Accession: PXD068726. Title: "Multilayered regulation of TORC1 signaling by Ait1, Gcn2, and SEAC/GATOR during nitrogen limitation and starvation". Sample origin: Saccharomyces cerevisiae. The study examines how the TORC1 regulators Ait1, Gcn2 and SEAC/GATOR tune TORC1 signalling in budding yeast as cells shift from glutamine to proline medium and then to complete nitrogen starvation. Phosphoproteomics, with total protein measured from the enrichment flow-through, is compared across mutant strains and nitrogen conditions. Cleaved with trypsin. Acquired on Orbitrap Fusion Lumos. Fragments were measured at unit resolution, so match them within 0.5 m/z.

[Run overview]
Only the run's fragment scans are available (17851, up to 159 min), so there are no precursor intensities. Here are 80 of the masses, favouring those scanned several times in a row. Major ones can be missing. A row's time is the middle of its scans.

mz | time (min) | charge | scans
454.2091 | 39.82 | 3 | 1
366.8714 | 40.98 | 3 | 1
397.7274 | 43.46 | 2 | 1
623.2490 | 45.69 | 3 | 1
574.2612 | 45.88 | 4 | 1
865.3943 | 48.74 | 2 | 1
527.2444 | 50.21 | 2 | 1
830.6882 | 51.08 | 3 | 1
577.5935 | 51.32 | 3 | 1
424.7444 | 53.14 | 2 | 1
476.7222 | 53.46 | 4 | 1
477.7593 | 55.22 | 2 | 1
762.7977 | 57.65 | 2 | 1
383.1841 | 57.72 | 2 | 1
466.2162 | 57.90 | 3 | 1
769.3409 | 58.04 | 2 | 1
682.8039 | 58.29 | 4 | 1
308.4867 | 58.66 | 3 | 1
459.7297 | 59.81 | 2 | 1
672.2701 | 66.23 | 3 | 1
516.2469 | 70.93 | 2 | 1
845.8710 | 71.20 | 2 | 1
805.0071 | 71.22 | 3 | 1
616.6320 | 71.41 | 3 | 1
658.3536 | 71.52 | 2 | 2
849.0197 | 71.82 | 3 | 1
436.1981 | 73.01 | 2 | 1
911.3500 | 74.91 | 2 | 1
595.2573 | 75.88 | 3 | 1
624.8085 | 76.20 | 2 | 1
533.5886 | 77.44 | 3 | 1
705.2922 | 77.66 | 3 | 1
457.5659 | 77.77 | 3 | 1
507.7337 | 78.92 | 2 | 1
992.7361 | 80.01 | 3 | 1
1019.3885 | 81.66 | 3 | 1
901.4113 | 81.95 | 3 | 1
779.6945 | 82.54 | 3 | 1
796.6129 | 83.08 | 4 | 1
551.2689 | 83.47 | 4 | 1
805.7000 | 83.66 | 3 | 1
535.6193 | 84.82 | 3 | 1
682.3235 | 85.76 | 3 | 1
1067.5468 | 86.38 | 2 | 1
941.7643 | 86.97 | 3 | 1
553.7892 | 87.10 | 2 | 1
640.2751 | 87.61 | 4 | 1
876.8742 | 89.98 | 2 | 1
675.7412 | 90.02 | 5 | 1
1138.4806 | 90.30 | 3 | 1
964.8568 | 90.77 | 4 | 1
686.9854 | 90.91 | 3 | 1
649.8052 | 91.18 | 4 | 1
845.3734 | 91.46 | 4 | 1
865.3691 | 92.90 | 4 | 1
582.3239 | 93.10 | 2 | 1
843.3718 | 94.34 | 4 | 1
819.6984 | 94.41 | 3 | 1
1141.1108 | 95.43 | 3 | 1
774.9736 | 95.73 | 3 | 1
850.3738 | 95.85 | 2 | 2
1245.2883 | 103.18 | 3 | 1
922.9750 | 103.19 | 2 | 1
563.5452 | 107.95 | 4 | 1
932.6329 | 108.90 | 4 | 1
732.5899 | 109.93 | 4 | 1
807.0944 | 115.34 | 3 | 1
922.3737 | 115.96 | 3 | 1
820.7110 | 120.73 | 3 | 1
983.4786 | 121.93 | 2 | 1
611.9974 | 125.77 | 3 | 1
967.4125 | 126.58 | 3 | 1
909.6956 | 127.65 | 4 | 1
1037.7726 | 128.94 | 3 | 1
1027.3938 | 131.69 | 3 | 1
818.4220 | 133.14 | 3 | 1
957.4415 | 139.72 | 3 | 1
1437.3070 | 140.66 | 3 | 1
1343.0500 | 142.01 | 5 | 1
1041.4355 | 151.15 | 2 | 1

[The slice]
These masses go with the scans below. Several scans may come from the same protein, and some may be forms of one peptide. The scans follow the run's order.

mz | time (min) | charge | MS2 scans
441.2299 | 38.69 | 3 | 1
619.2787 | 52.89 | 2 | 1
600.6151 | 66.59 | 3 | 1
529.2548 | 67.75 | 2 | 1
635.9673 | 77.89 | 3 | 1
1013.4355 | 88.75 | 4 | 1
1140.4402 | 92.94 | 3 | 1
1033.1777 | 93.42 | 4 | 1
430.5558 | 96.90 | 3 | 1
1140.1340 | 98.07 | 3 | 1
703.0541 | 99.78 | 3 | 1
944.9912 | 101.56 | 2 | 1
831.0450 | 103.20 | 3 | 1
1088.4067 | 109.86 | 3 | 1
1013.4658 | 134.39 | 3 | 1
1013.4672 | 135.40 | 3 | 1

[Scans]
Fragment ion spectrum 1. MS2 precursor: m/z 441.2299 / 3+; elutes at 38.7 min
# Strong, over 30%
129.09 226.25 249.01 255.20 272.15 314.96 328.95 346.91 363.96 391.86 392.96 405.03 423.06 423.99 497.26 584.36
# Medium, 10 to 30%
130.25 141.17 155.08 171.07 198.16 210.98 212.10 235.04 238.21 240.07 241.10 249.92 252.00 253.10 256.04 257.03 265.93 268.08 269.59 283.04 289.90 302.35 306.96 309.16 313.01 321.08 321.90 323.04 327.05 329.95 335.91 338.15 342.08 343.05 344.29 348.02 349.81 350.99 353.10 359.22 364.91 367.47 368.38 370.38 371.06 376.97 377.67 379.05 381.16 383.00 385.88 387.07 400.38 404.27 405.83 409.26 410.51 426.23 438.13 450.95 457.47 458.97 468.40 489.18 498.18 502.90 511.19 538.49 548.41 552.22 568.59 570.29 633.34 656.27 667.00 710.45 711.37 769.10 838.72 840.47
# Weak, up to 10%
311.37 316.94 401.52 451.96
Likeliest peptide: KGSIS(+79.97)NASPKPR (60%); KGS(+79.97)ISNASPKPR (25%); KGSISNAS(+79.97)PKPR (10%)
The fragments leave the site open.
What each peak is for the first candidate: y2 +PR = 272.15, y3 +K = 400.38, y4 +P = 497.26, y5 +S = 584.36, b3-H2O or y2-NH3 = 255.20, y4 M+1 = 498.18

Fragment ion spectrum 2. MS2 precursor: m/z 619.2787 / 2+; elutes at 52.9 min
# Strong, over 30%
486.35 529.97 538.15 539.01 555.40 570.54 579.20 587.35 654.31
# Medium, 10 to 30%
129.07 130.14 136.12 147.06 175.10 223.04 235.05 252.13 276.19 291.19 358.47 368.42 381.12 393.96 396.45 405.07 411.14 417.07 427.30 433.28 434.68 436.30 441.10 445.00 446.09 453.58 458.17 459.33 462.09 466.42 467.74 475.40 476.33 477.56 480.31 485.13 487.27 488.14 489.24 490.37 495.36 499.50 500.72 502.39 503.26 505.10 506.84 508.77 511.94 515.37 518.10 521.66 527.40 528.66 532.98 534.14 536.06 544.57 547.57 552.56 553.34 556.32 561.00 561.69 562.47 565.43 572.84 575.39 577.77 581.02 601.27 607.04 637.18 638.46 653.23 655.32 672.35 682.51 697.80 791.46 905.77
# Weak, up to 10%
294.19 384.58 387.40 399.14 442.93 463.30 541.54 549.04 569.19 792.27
Likeliest peptide: SM(+15.99)NHVS(+79.97)PITR (60%); S(+79.97)M(+15.99)NHVSPITR (35%)
The fragments leave the site open.
What each peak is for the first candidate: y1 +R = 175.10, y2 +T = 276.19, y5 +S(+79.97)PI = 653.23, b2 +SM(+15.99) = 235.05, y5-H3PO4 = 555.40, y7-H3PO4 = 791.46, a4 = 458.17, y4 or b4 = 486.35, b6-H3PO4 or y6-H3PO4 = 654.31, precursor-H3PO4++ = 570.54, y5-H3PO4 M+1 = 556.32, y7-H3PO4 M+1 = 792.27

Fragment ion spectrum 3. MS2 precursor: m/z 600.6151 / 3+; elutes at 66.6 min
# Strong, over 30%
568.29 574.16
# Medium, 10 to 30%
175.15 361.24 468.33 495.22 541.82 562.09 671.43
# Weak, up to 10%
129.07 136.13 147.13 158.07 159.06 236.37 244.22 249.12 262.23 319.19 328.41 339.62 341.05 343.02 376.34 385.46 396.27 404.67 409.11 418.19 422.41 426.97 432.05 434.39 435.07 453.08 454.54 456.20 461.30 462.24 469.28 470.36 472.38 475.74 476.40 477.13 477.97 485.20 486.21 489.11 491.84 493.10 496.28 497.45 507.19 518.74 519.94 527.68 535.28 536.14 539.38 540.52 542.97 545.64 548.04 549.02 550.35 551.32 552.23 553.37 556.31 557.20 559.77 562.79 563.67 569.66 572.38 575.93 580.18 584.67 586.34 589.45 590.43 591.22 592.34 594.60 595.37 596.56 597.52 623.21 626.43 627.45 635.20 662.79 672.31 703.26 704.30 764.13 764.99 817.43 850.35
Likeliest peptide: GTRRPS(+79.97)NTFNLDADR (55%); GT(+79.97)RRPSNTFNLDADR (25%); GTRRPSNT(+79.97)FNLDADR (15%)
The fragments leave the site open.
What each peak is for the first candidate: y1 +R = 175.15, y3 +AD = 361.24, y5 +LD = 589.45, y6 +N = 703.26, y7 +F = 850.35, b2 +GT = 159.06, b6-H3PO4++ = 319.19, b12-H3PO4++ = 671.43, y5 M+1 = 590.43

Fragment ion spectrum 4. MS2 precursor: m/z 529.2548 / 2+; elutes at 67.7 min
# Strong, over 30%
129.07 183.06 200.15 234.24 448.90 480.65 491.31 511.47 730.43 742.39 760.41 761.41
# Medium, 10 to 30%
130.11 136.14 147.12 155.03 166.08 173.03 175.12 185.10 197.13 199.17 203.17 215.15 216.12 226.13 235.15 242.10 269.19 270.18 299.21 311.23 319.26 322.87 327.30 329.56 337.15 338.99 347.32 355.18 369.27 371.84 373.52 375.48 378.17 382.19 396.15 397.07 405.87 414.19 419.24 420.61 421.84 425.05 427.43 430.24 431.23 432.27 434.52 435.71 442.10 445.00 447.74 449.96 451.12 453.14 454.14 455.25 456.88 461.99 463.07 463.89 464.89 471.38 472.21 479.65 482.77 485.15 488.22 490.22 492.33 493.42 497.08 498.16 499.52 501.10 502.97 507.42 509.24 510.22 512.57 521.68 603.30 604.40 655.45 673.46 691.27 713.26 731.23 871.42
Likeliest peptide: AQS(+79.97)SLGSISK (65%); AQSS(+79.97)LGSISK (35%)
The fragments leave the site open.
What each peak is for the first candidate: y1 +K = 147.12, y2 +S = 234.24, y3 +I = 347.32, y5 +GS = 491.31, y6 +L = 604.40, b2 +AQ = 200.15, b4 +S(+79.97)S = 454.14, y1-H2O = 129.07, y7-H2O = 673.46, y8-H3PO4 = 760.41, b2-NH3 = 183.06, b3-H3PO4 = 269.19, precursor-H3PO4++ = 480.65, y5 M+1 = 492.33, y8-H3PO4 M+1 = 761.41

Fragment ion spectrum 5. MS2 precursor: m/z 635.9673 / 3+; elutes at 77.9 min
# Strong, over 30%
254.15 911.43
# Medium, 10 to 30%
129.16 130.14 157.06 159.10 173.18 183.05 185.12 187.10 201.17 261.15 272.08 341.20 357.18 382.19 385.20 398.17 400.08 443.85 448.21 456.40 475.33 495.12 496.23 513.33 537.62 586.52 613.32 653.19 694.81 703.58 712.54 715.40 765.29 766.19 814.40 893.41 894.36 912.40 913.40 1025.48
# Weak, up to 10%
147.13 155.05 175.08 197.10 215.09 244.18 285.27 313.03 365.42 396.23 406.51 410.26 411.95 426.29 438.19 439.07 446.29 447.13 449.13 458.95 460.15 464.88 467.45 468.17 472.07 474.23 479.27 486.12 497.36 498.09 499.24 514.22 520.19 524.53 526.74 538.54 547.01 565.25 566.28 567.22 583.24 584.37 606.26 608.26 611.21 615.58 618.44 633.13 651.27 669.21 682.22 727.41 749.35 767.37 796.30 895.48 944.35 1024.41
Likeliest peptide: LSAISS(+79.97)QDLPSNNTHNK (70%); LSAIS(+79.97)SQDLPSNNTHNK (30%)
The fragments leave the site open.
What each peak is for the first candidate: y1 +K = 147.13, y2 +N = 261.15, y3 +H = 398.17, y4 +T = 499.24, y5 +N = 613.32, y6 +N = 727.41, y7 +S = 814.40, y8 +P = 911.43, y8++ = 456.40, b2 +LS = 201.17, b3 +A = 272.08, b4 +I = 385.20, y7-H2O = 796.30, b3-H2O = 254.15, b7-H2O = 749.35, a3 or y2-NH3 = 244.18, y8 M+1 = 912.40

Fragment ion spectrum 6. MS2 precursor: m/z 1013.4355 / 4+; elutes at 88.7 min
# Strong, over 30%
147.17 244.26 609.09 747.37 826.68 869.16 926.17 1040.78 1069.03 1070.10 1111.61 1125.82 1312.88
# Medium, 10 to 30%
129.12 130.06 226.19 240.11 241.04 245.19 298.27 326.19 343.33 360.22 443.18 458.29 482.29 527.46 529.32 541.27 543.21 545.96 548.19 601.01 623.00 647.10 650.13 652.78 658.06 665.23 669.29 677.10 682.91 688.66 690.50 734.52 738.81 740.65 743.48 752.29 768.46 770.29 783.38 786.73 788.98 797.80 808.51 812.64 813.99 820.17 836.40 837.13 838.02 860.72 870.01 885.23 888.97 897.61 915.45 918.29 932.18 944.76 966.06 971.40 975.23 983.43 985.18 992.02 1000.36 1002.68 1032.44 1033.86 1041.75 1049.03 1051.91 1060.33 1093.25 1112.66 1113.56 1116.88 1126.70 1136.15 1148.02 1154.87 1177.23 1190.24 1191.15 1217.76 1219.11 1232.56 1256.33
Likeliest peptide: RNPELTRGEYYNQDNNDGLEEDES(+79.97)ESEQEADVPK via the M+1 peak (75%); RNPELTRGEYYNQDNNDGLEEDESES(+79.97)EQEADVPK via the M+1 peak (20%)
The fragments leave the site open.
What each peak is for the first candidate: y1 +K = 147.17, y2 +P = 244.26, y3 +V = 343.33, y4 +D = 458.29, y5 +A = 529.32, y8 +EQE = 915.45, y9 +S = 1002.68, b9++ = 527.46, b10++ +Y = 609.09, b11++ +Y = 690.50, b12++ +N = 747.37, b14++ +QD = 869.16, b15++ +N = 926.17, b17++ +ND = 1040.78, b18++ +G = 1069.03, b19++ +L = 1125.82, b20++ +E = 1190.24, y2-H2O = 226.19, y7-H2O = 768.46, a1 or y1-H2O = 129.12

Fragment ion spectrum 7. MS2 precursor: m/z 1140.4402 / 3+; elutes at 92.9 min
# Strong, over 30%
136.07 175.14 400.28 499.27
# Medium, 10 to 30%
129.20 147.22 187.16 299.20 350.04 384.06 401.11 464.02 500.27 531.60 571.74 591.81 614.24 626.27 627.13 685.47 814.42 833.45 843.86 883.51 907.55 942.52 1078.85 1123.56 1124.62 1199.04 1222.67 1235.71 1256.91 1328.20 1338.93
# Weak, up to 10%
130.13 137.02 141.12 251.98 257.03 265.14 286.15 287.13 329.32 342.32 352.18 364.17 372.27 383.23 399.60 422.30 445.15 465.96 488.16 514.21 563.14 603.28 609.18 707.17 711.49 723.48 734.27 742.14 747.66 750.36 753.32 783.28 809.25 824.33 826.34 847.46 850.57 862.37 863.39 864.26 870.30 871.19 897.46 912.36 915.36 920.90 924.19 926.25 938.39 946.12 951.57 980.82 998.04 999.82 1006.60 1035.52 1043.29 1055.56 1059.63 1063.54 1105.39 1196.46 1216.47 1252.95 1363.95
Likeliest peptide: GEYYNQDNNDGLEEDES(+79.97)ES(+79.97)EQEADVPKR (85%); something else (15%)
What each peak is: y1 +R = 175.14, y3 +PK = 400.28, y4 +V = 499.27, y5 +D = 614.24, y6 +A = 685.47, y7 +E = 814.42, y8 +Q = 942.52, b2 +GE = 187.16, b3 +Y = 350.04, b7 = 870.30, y2-NH3 = 286.15, y3-NH3 = 383.23, y13-H3PO4++ = 783.28, b5-H2O = 609.18, b10-NH3 = 1196.46, imm. Y = 136.07, y3 M+1 = 401.11, y4 M+1 = 500.27

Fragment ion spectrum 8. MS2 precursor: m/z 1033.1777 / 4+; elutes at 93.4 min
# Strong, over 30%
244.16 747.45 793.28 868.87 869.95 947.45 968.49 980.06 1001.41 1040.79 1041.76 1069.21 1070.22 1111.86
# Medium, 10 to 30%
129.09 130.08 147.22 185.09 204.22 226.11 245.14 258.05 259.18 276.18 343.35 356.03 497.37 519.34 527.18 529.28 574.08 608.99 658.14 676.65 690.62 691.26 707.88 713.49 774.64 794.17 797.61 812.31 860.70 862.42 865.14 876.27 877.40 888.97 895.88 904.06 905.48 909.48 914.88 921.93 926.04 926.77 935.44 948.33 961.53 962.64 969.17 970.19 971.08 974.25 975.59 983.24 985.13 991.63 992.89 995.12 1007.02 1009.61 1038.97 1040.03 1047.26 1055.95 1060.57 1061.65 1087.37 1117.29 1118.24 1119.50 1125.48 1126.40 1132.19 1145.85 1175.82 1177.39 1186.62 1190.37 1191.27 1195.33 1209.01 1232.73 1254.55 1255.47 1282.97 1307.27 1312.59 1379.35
Likeliest peptide: RNPELTRGEYYNQDNNDGLEEDES(+79.97)ES(+79.97)EQEADVPK (99%)
What each peak is: y1 +K = 147.22, y2 +P = 244.16, y3 +V = 343.35, y5 +AD = 529.28, b4 = 497.37, b10++ = 608.99, b11++ +Y = 690.62, b12++ +N = 747.45, b14++ +QD = 868.87, b15++ +N = 926.04, b16++ +N = 983.24, b17++ +D = 1040.79, b18++ +G = 1069.21, b20++ +LE = 1190.37, y1-H2O or a1 = 129.09

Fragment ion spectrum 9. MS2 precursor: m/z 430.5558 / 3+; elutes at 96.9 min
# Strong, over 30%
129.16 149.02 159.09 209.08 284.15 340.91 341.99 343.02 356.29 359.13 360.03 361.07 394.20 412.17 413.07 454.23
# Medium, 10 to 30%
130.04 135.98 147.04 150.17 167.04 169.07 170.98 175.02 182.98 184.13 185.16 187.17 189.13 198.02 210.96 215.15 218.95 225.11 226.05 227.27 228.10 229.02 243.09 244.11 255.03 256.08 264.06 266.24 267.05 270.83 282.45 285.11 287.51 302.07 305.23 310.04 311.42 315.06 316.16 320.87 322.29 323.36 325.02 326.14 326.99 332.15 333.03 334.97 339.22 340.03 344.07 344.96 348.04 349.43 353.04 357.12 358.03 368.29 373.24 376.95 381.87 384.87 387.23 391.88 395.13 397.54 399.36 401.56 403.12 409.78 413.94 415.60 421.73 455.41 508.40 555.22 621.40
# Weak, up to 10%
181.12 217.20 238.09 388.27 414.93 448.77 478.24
Likeliest peptide: none found

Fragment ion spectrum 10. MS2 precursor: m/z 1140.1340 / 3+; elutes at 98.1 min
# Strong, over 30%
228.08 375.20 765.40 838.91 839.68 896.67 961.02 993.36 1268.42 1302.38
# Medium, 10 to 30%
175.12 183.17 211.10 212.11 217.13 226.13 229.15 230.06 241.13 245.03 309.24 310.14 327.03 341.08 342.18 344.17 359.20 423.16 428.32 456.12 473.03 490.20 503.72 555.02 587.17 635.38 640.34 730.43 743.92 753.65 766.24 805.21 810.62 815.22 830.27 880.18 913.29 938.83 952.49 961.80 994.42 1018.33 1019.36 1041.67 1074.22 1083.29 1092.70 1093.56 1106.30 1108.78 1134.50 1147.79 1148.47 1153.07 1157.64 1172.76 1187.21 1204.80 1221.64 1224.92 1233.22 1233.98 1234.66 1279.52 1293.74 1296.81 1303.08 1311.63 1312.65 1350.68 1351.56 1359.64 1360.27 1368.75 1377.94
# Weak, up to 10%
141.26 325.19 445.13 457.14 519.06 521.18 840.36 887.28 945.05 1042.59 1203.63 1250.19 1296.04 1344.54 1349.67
Likeliest peptide: INNDENS(+79.97)SGNEEDEDGNRQEVLDFQDAER (55%); INNDENSS(+79.97)GNEEDEDGNRQEVLDFQDAER (40%)
The fragments leave the site open.
What each peak is for the first candidate: y1 +R = 175.12, y3 +AE = 375.20, y4 +D = 490.20, y6 +FQ = 765.40, y7 +D = 880.18, y8 +L = 993.36, y9 +V = 1092.70, y10 +E = 1221.64, y11 +Q = 1349.67, y13++ +NR = 810.62, y14++ +G = 838.91, y15++ +D = 896.67, y16++ +E = 961.02, y17++ +D = 1018.33, y18++ +E = 1083.29, y19++ +E = 1147.79, y21++ +GN = 1233.22, y23++ +S(+79.97)S = 1360.27, b2 +IN = 228.08, b2-NH3 = 211.10, b9-H3PO4 = 913.29, y6 M+1 = 766.24, y8 M+1 = 994.42, y9 M+1 = 1093.56

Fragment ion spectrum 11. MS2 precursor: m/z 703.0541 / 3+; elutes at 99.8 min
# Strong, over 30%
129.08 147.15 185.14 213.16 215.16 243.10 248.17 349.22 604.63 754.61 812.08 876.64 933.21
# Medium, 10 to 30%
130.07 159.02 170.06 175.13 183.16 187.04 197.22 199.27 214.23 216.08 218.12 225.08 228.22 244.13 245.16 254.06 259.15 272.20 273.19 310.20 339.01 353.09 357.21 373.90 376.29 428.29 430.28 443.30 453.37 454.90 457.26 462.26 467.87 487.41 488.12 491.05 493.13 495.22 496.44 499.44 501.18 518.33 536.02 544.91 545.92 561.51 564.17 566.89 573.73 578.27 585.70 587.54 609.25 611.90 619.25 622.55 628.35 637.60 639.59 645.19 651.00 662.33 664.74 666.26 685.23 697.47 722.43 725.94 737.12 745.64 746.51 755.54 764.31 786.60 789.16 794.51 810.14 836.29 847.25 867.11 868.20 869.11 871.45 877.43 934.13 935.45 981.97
Likeliest peptide: ELLEDGSIKREDLFITTK (99%)
What each peak is: y1 +K = 147.15, y2 +T = 248.17, y3 +T = 349.22, y4 +I = 462.26, y6 +LF = 722.43, y12++ = 725.94, y13++ +G = 754.61, y14++ +D = 812.08, y15++ +E = 876.64, y16++ +L = 933.21, b2 +EL = 243.10, y1-H2O = 129.08, a2 = 215.16

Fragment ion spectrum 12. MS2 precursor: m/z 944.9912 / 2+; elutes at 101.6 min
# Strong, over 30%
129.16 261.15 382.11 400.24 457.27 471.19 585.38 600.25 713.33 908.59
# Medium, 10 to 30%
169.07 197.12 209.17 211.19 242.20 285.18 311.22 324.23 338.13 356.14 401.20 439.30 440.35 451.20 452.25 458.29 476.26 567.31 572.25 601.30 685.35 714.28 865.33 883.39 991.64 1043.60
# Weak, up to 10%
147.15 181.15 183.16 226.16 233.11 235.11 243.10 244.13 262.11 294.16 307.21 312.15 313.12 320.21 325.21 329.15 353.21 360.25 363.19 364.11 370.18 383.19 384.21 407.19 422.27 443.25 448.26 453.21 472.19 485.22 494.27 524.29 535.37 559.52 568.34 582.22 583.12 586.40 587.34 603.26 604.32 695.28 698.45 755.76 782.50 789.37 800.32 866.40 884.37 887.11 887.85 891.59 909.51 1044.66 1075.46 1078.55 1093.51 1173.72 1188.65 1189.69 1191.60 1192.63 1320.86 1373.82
Likeliest peptide: DFHAELST(+79.97)PLLKPVNK (95%)
What each peak is: y1 +K = 147.15, y2 +N = 261.15, y3 +V = 360.25, y4 +P = 457.27, y5 +K = 585.38, y6 +L = 698.45, y8 +PL = 908.59, b3 +DFH = 400.24, b4 +A = 471.19, b5 +E = 600.25, b6 +L = 713.33, b7 +S = 800.32, y1-H2O = 129.16, y2-NH3 = 244.13, y4-H2O = 439.30, y5-H2O = 567.31, y8-NH3 = 891.59, y9-H3PO4 = 991.64, y12-H3PO4 = 1320.86, b3-H2O = 382.11, b5-H2O = 582.22, b6-H2O = 695.28, b7-H2O = 782.50, b8-H3PO4 = 883.39, b10-H3PO4 = 1093.51, a2 = 235.11, a4 = 443.25, a5 = 572.25, a6 = 685.35, b3-H2O M+1 = 383.19, b3 M+1 = 401.20, y4 M+1 = 458.29, b4 M+1 = 472.19, y5 M+1 = 586.40, b5 M+1 = 601.30, b6 M+1 = 714.28, b8-H3PO4 M+1 = 884.37, y8 M+1 = 909.51

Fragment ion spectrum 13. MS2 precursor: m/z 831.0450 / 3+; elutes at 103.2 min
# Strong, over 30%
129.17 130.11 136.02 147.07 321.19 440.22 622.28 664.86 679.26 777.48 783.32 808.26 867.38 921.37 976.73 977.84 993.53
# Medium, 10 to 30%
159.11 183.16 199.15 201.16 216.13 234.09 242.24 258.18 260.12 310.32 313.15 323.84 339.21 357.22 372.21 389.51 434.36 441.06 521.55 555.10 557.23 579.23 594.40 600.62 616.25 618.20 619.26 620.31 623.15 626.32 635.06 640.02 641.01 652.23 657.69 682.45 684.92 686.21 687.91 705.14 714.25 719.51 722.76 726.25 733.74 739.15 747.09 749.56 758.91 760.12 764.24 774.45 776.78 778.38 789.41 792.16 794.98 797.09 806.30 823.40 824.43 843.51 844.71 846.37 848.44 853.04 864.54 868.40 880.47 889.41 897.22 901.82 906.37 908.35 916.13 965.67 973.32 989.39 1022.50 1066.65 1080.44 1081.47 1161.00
Likeliest peptide: TPS(+79.97)PSSSALNSSNTSNAWTTVSSK (50%); TPSPS(+79.97)SSALNSSNTSNAWTTVSSK (10%); T(+79.97)PSPSSSALNSSNTSNAWTTVSSK (10%); TPSPSS(+79.97)SALNSSNTSNAWTTVSSK (10%); something else (20%)
The fragments leave the site open.
What each peak is for the first candidate: y1 +K = 147.07, y2 +S = 234.09, y3 +S = 321.19, y6 +TTV = 622.28, y7 +W = 808.26, y8++ +A = 440.22, y9 +N = 993.53, y10 +S = 1080.44, b2 +TP = 199.15, b9 = 908.35, b10 +N = 1022.50, y1-H2O = 129.17, y2-H2O = 216.13, b7-H3PO4 = 626.32, imm. W = 159.11, y6 M+1 = 623.15, y10 M+1 = 1081.47

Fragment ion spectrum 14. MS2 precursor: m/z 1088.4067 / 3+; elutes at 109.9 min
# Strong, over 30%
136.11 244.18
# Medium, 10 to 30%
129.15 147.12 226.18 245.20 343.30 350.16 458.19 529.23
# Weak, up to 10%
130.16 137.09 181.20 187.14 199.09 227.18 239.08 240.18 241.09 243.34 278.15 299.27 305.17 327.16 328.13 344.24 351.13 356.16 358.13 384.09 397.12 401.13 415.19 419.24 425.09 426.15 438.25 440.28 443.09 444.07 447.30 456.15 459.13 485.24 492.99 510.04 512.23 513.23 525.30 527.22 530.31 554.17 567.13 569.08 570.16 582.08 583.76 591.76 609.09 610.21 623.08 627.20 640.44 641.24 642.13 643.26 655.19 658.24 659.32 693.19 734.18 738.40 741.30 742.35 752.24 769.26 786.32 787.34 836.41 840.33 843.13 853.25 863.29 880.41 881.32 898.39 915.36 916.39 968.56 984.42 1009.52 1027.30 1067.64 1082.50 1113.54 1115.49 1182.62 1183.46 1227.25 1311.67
Compared with scan 7, the neutral mass is about 156.10 Da lighter. Shared peaks include that scan's b2 and b3. Shifted by that mass: that scan's y3 to 244.18 (y2 here), y4 to 343.30 (y3 here), y5 to 458.19 (y4 here), y6 to 529.23 (y5 here), y7 to 658.24 (y6 here).
Likeliest peptide: GEYYNQDNNDGLEEDES(+79.97)ES(+79.97)EQEADVPK (98%)
What each peak is: y1 +K = 147.12, y2 +P = 244.18, y3 +V = 343.30, y4 +D = 458.19, y5 +A = 529.23, y6 +E = 658.24, y7 +Q = 786.32, y8 +E = 915.36, b2 +GE = 187.14, b3 +Y = 350.16, b4 +Y = 513.23, b5 +N = 627.20, y1-H2O = 129.15, y2-H2O = 226.18, y4-H2O = 440.28, y10-H3PO4 = 1113.54, imm. Y = 136.11, b3 M+1 = 351.13, y4 M+1 = 459.13, y5 M+1 = 530.31, y6 M+1 = 659.32, y7 M+1 = 787.34

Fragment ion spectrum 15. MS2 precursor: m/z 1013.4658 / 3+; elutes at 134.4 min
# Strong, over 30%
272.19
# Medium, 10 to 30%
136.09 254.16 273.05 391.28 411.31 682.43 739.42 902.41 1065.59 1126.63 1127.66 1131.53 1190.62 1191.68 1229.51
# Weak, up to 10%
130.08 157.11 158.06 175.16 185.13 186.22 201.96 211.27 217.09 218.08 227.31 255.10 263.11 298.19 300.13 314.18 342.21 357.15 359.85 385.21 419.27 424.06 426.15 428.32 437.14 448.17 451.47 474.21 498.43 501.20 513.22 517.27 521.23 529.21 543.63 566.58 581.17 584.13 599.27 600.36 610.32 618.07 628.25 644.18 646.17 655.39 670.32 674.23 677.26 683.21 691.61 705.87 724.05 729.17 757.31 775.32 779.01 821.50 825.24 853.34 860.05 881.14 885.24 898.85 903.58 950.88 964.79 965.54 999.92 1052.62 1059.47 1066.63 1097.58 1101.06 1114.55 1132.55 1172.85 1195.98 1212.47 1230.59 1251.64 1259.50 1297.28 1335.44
Likeliest peptide: RLSS(+79.97)LSEFNDPFSNAEVYYGPPTDPR (50%); RLSSLS(+79.97)EFNDPFSNAEVYYGPPTDPR (25%); RLS(+79.97)SLSEFNDPFSNAEVYYGPPTDPR (25%)
The fragments leave the site open.
What each peak is for the first candidate: y1 +R = 175.16, y2 +P = 272.19, y6 = 682.43, y7 +G = 739.42, y9 +YY = 1065.59, b3 +RLS = 357.15, b7 = 853.34, b9 +FN = 1114.55, b10 +D = 1229.51, y1-H2O = 157.11, y2-H2O = 254.16, b6-H3PO4++ = 314.18, b10-H3PO4 = 1131.53, y8 or b8-H3PO4 = 902.41, imm. Y = 136.09, y9 M+1 = 1066.63, b10-H3PO4 M+1 = 1132.55, b10 M+1 = 1230.59

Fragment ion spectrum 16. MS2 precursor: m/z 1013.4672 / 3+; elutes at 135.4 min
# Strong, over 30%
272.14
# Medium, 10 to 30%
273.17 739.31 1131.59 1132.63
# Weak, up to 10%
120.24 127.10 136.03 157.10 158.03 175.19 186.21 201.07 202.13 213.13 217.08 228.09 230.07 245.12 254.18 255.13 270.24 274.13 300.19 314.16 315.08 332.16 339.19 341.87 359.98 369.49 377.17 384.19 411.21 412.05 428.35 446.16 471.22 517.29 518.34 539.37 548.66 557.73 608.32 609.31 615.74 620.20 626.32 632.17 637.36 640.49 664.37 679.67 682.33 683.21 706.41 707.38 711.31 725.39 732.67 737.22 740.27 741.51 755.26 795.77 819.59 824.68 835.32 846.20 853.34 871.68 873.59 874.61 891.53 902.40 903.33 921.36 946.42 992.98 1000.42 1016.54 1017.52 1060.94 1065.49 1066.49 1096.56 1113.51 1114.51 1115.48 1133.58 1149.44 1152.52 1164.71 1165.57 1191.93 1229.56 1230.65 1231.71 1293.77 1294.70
Likeliest peptide: RLS(+79.97)SLSEFNDPFSNAEVYYGPPTDPR (75%); RLSS(+79.97)LSEFNDPFSNAEVYYGPPTDPR (25%)
The fragments leave the site open.
What each peak is for the first candidate: y1 +R = 175.19, y2 +P = 272.14, y6 = 682.33, y7 +G = 739.31, y8 +Y = 902.40, y9 +Y = 1065.49, b5 = 637.36, b7 +SE = 853.34, b9 +FN = 1114.51, b9++ = 557.73, b10 +D = 1229.56, b15++ = 873.59, y1-H2O = 157.10, y2-H2O = 254.18, y2-NH3 = 255.13, y4-NH3 = 471.22, y6-H2O = 664.37, b3-H3PO4 = 339.19, b7-H2O = 835.32, b9-H3PO4 = 1016.54, b10-H3PO4 = 1131.59, a5 = 609.31, imm. Y = 136.03, y7 M+1 = 740.27, y8 M+1 = 903.33, y9 M+1 = 1066.49, b9 M+1 = 1115.48, b10-H3PO4 M+1 = 1132.63, b10 M+1 = 1230.65

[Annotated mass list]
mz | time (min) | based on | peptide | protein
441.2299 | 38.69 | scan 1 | KGSIS(+79.97)NASPKPR (site uncertain) | RGA2
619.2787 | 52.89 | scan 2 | SM(+15.99)NHVS(+79.97)PITR (site uncertain) | RGA2
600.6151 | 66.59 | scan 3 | GTRRPS(+79.97)NTFNLDADR (site uncertain) | PHO91
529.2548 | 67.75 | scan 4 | AQS(+79.97)SLGSISK (site uncertain) | RGA2
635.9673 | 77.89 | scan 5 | LSAISS(+79.97)QDLPSNNTHNK (site uncertain) | DUF1
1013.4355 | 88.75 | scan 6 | RNPELTRGEYYNQDNNDGLEEDES(+79.97)ESEQEADVPK via the M+1 peak (site uncertain) | FPR4
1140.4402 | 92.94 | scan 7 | GEYYNQDNNDGLEEDES(+79.97)ES(+79.97)EQEADVPKR | FPR4
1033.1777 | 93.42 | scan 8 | RNPELTRGEYYNQDNNDGLEEDES(+79.97)ES(+79.97)EQEADVPK | FPR4
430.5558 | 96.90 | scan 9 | unknown | -
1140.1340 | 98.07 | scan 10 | INNDENS(+79.97)SGNEEDEDGNRQEVLDFQDAER (site uncertain) | PHO91
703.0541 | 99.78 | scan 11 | ELLEDGSIKREDLFITTK | ARA1
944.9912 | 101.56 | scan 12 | DFHAELST(+79.97)PLLKPVNK | LYS21
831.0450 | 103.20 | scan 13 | TPS(+79.97)PSSSALNSSNTSNAWTTVSSK (uncertain) | SYH1, if the peptide is right
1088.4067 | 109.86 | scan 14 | GEYYNQDNNDGLEEDES(+79.97)ES(+79.97)EQEADVPK | FPR4
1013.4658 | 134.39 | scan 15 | RLSS(+79.97)LSEFNDPFSNAEVYYGPPTDPR (site uncertain) | NTH1
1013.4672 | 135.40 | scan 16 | RLS(+79.97)SLSEFNDPFSNAEVYYGPPTDPR (site uncertain) | NTH1

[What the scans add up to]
- Scans 1, 2 and 4: 3 peptides of Rho-type GTPase-activating protein 2 (RGA2, Q06407). These scans cover residues 375-384, 521-530 and 700-711 of its 1009 residues.
- Scans 3 and 10: 2 peptides of Low-affinity phosphate transporter PHO91 (PHO91, P27514). These scans cover residues 290-333 of its 894 residues.
- Scans 6, 7, 8 and 14: 3 peptides of FK506-binding protein 4 (FPR4, Q06205). These scans cover residues 57-91 of its 392 residues.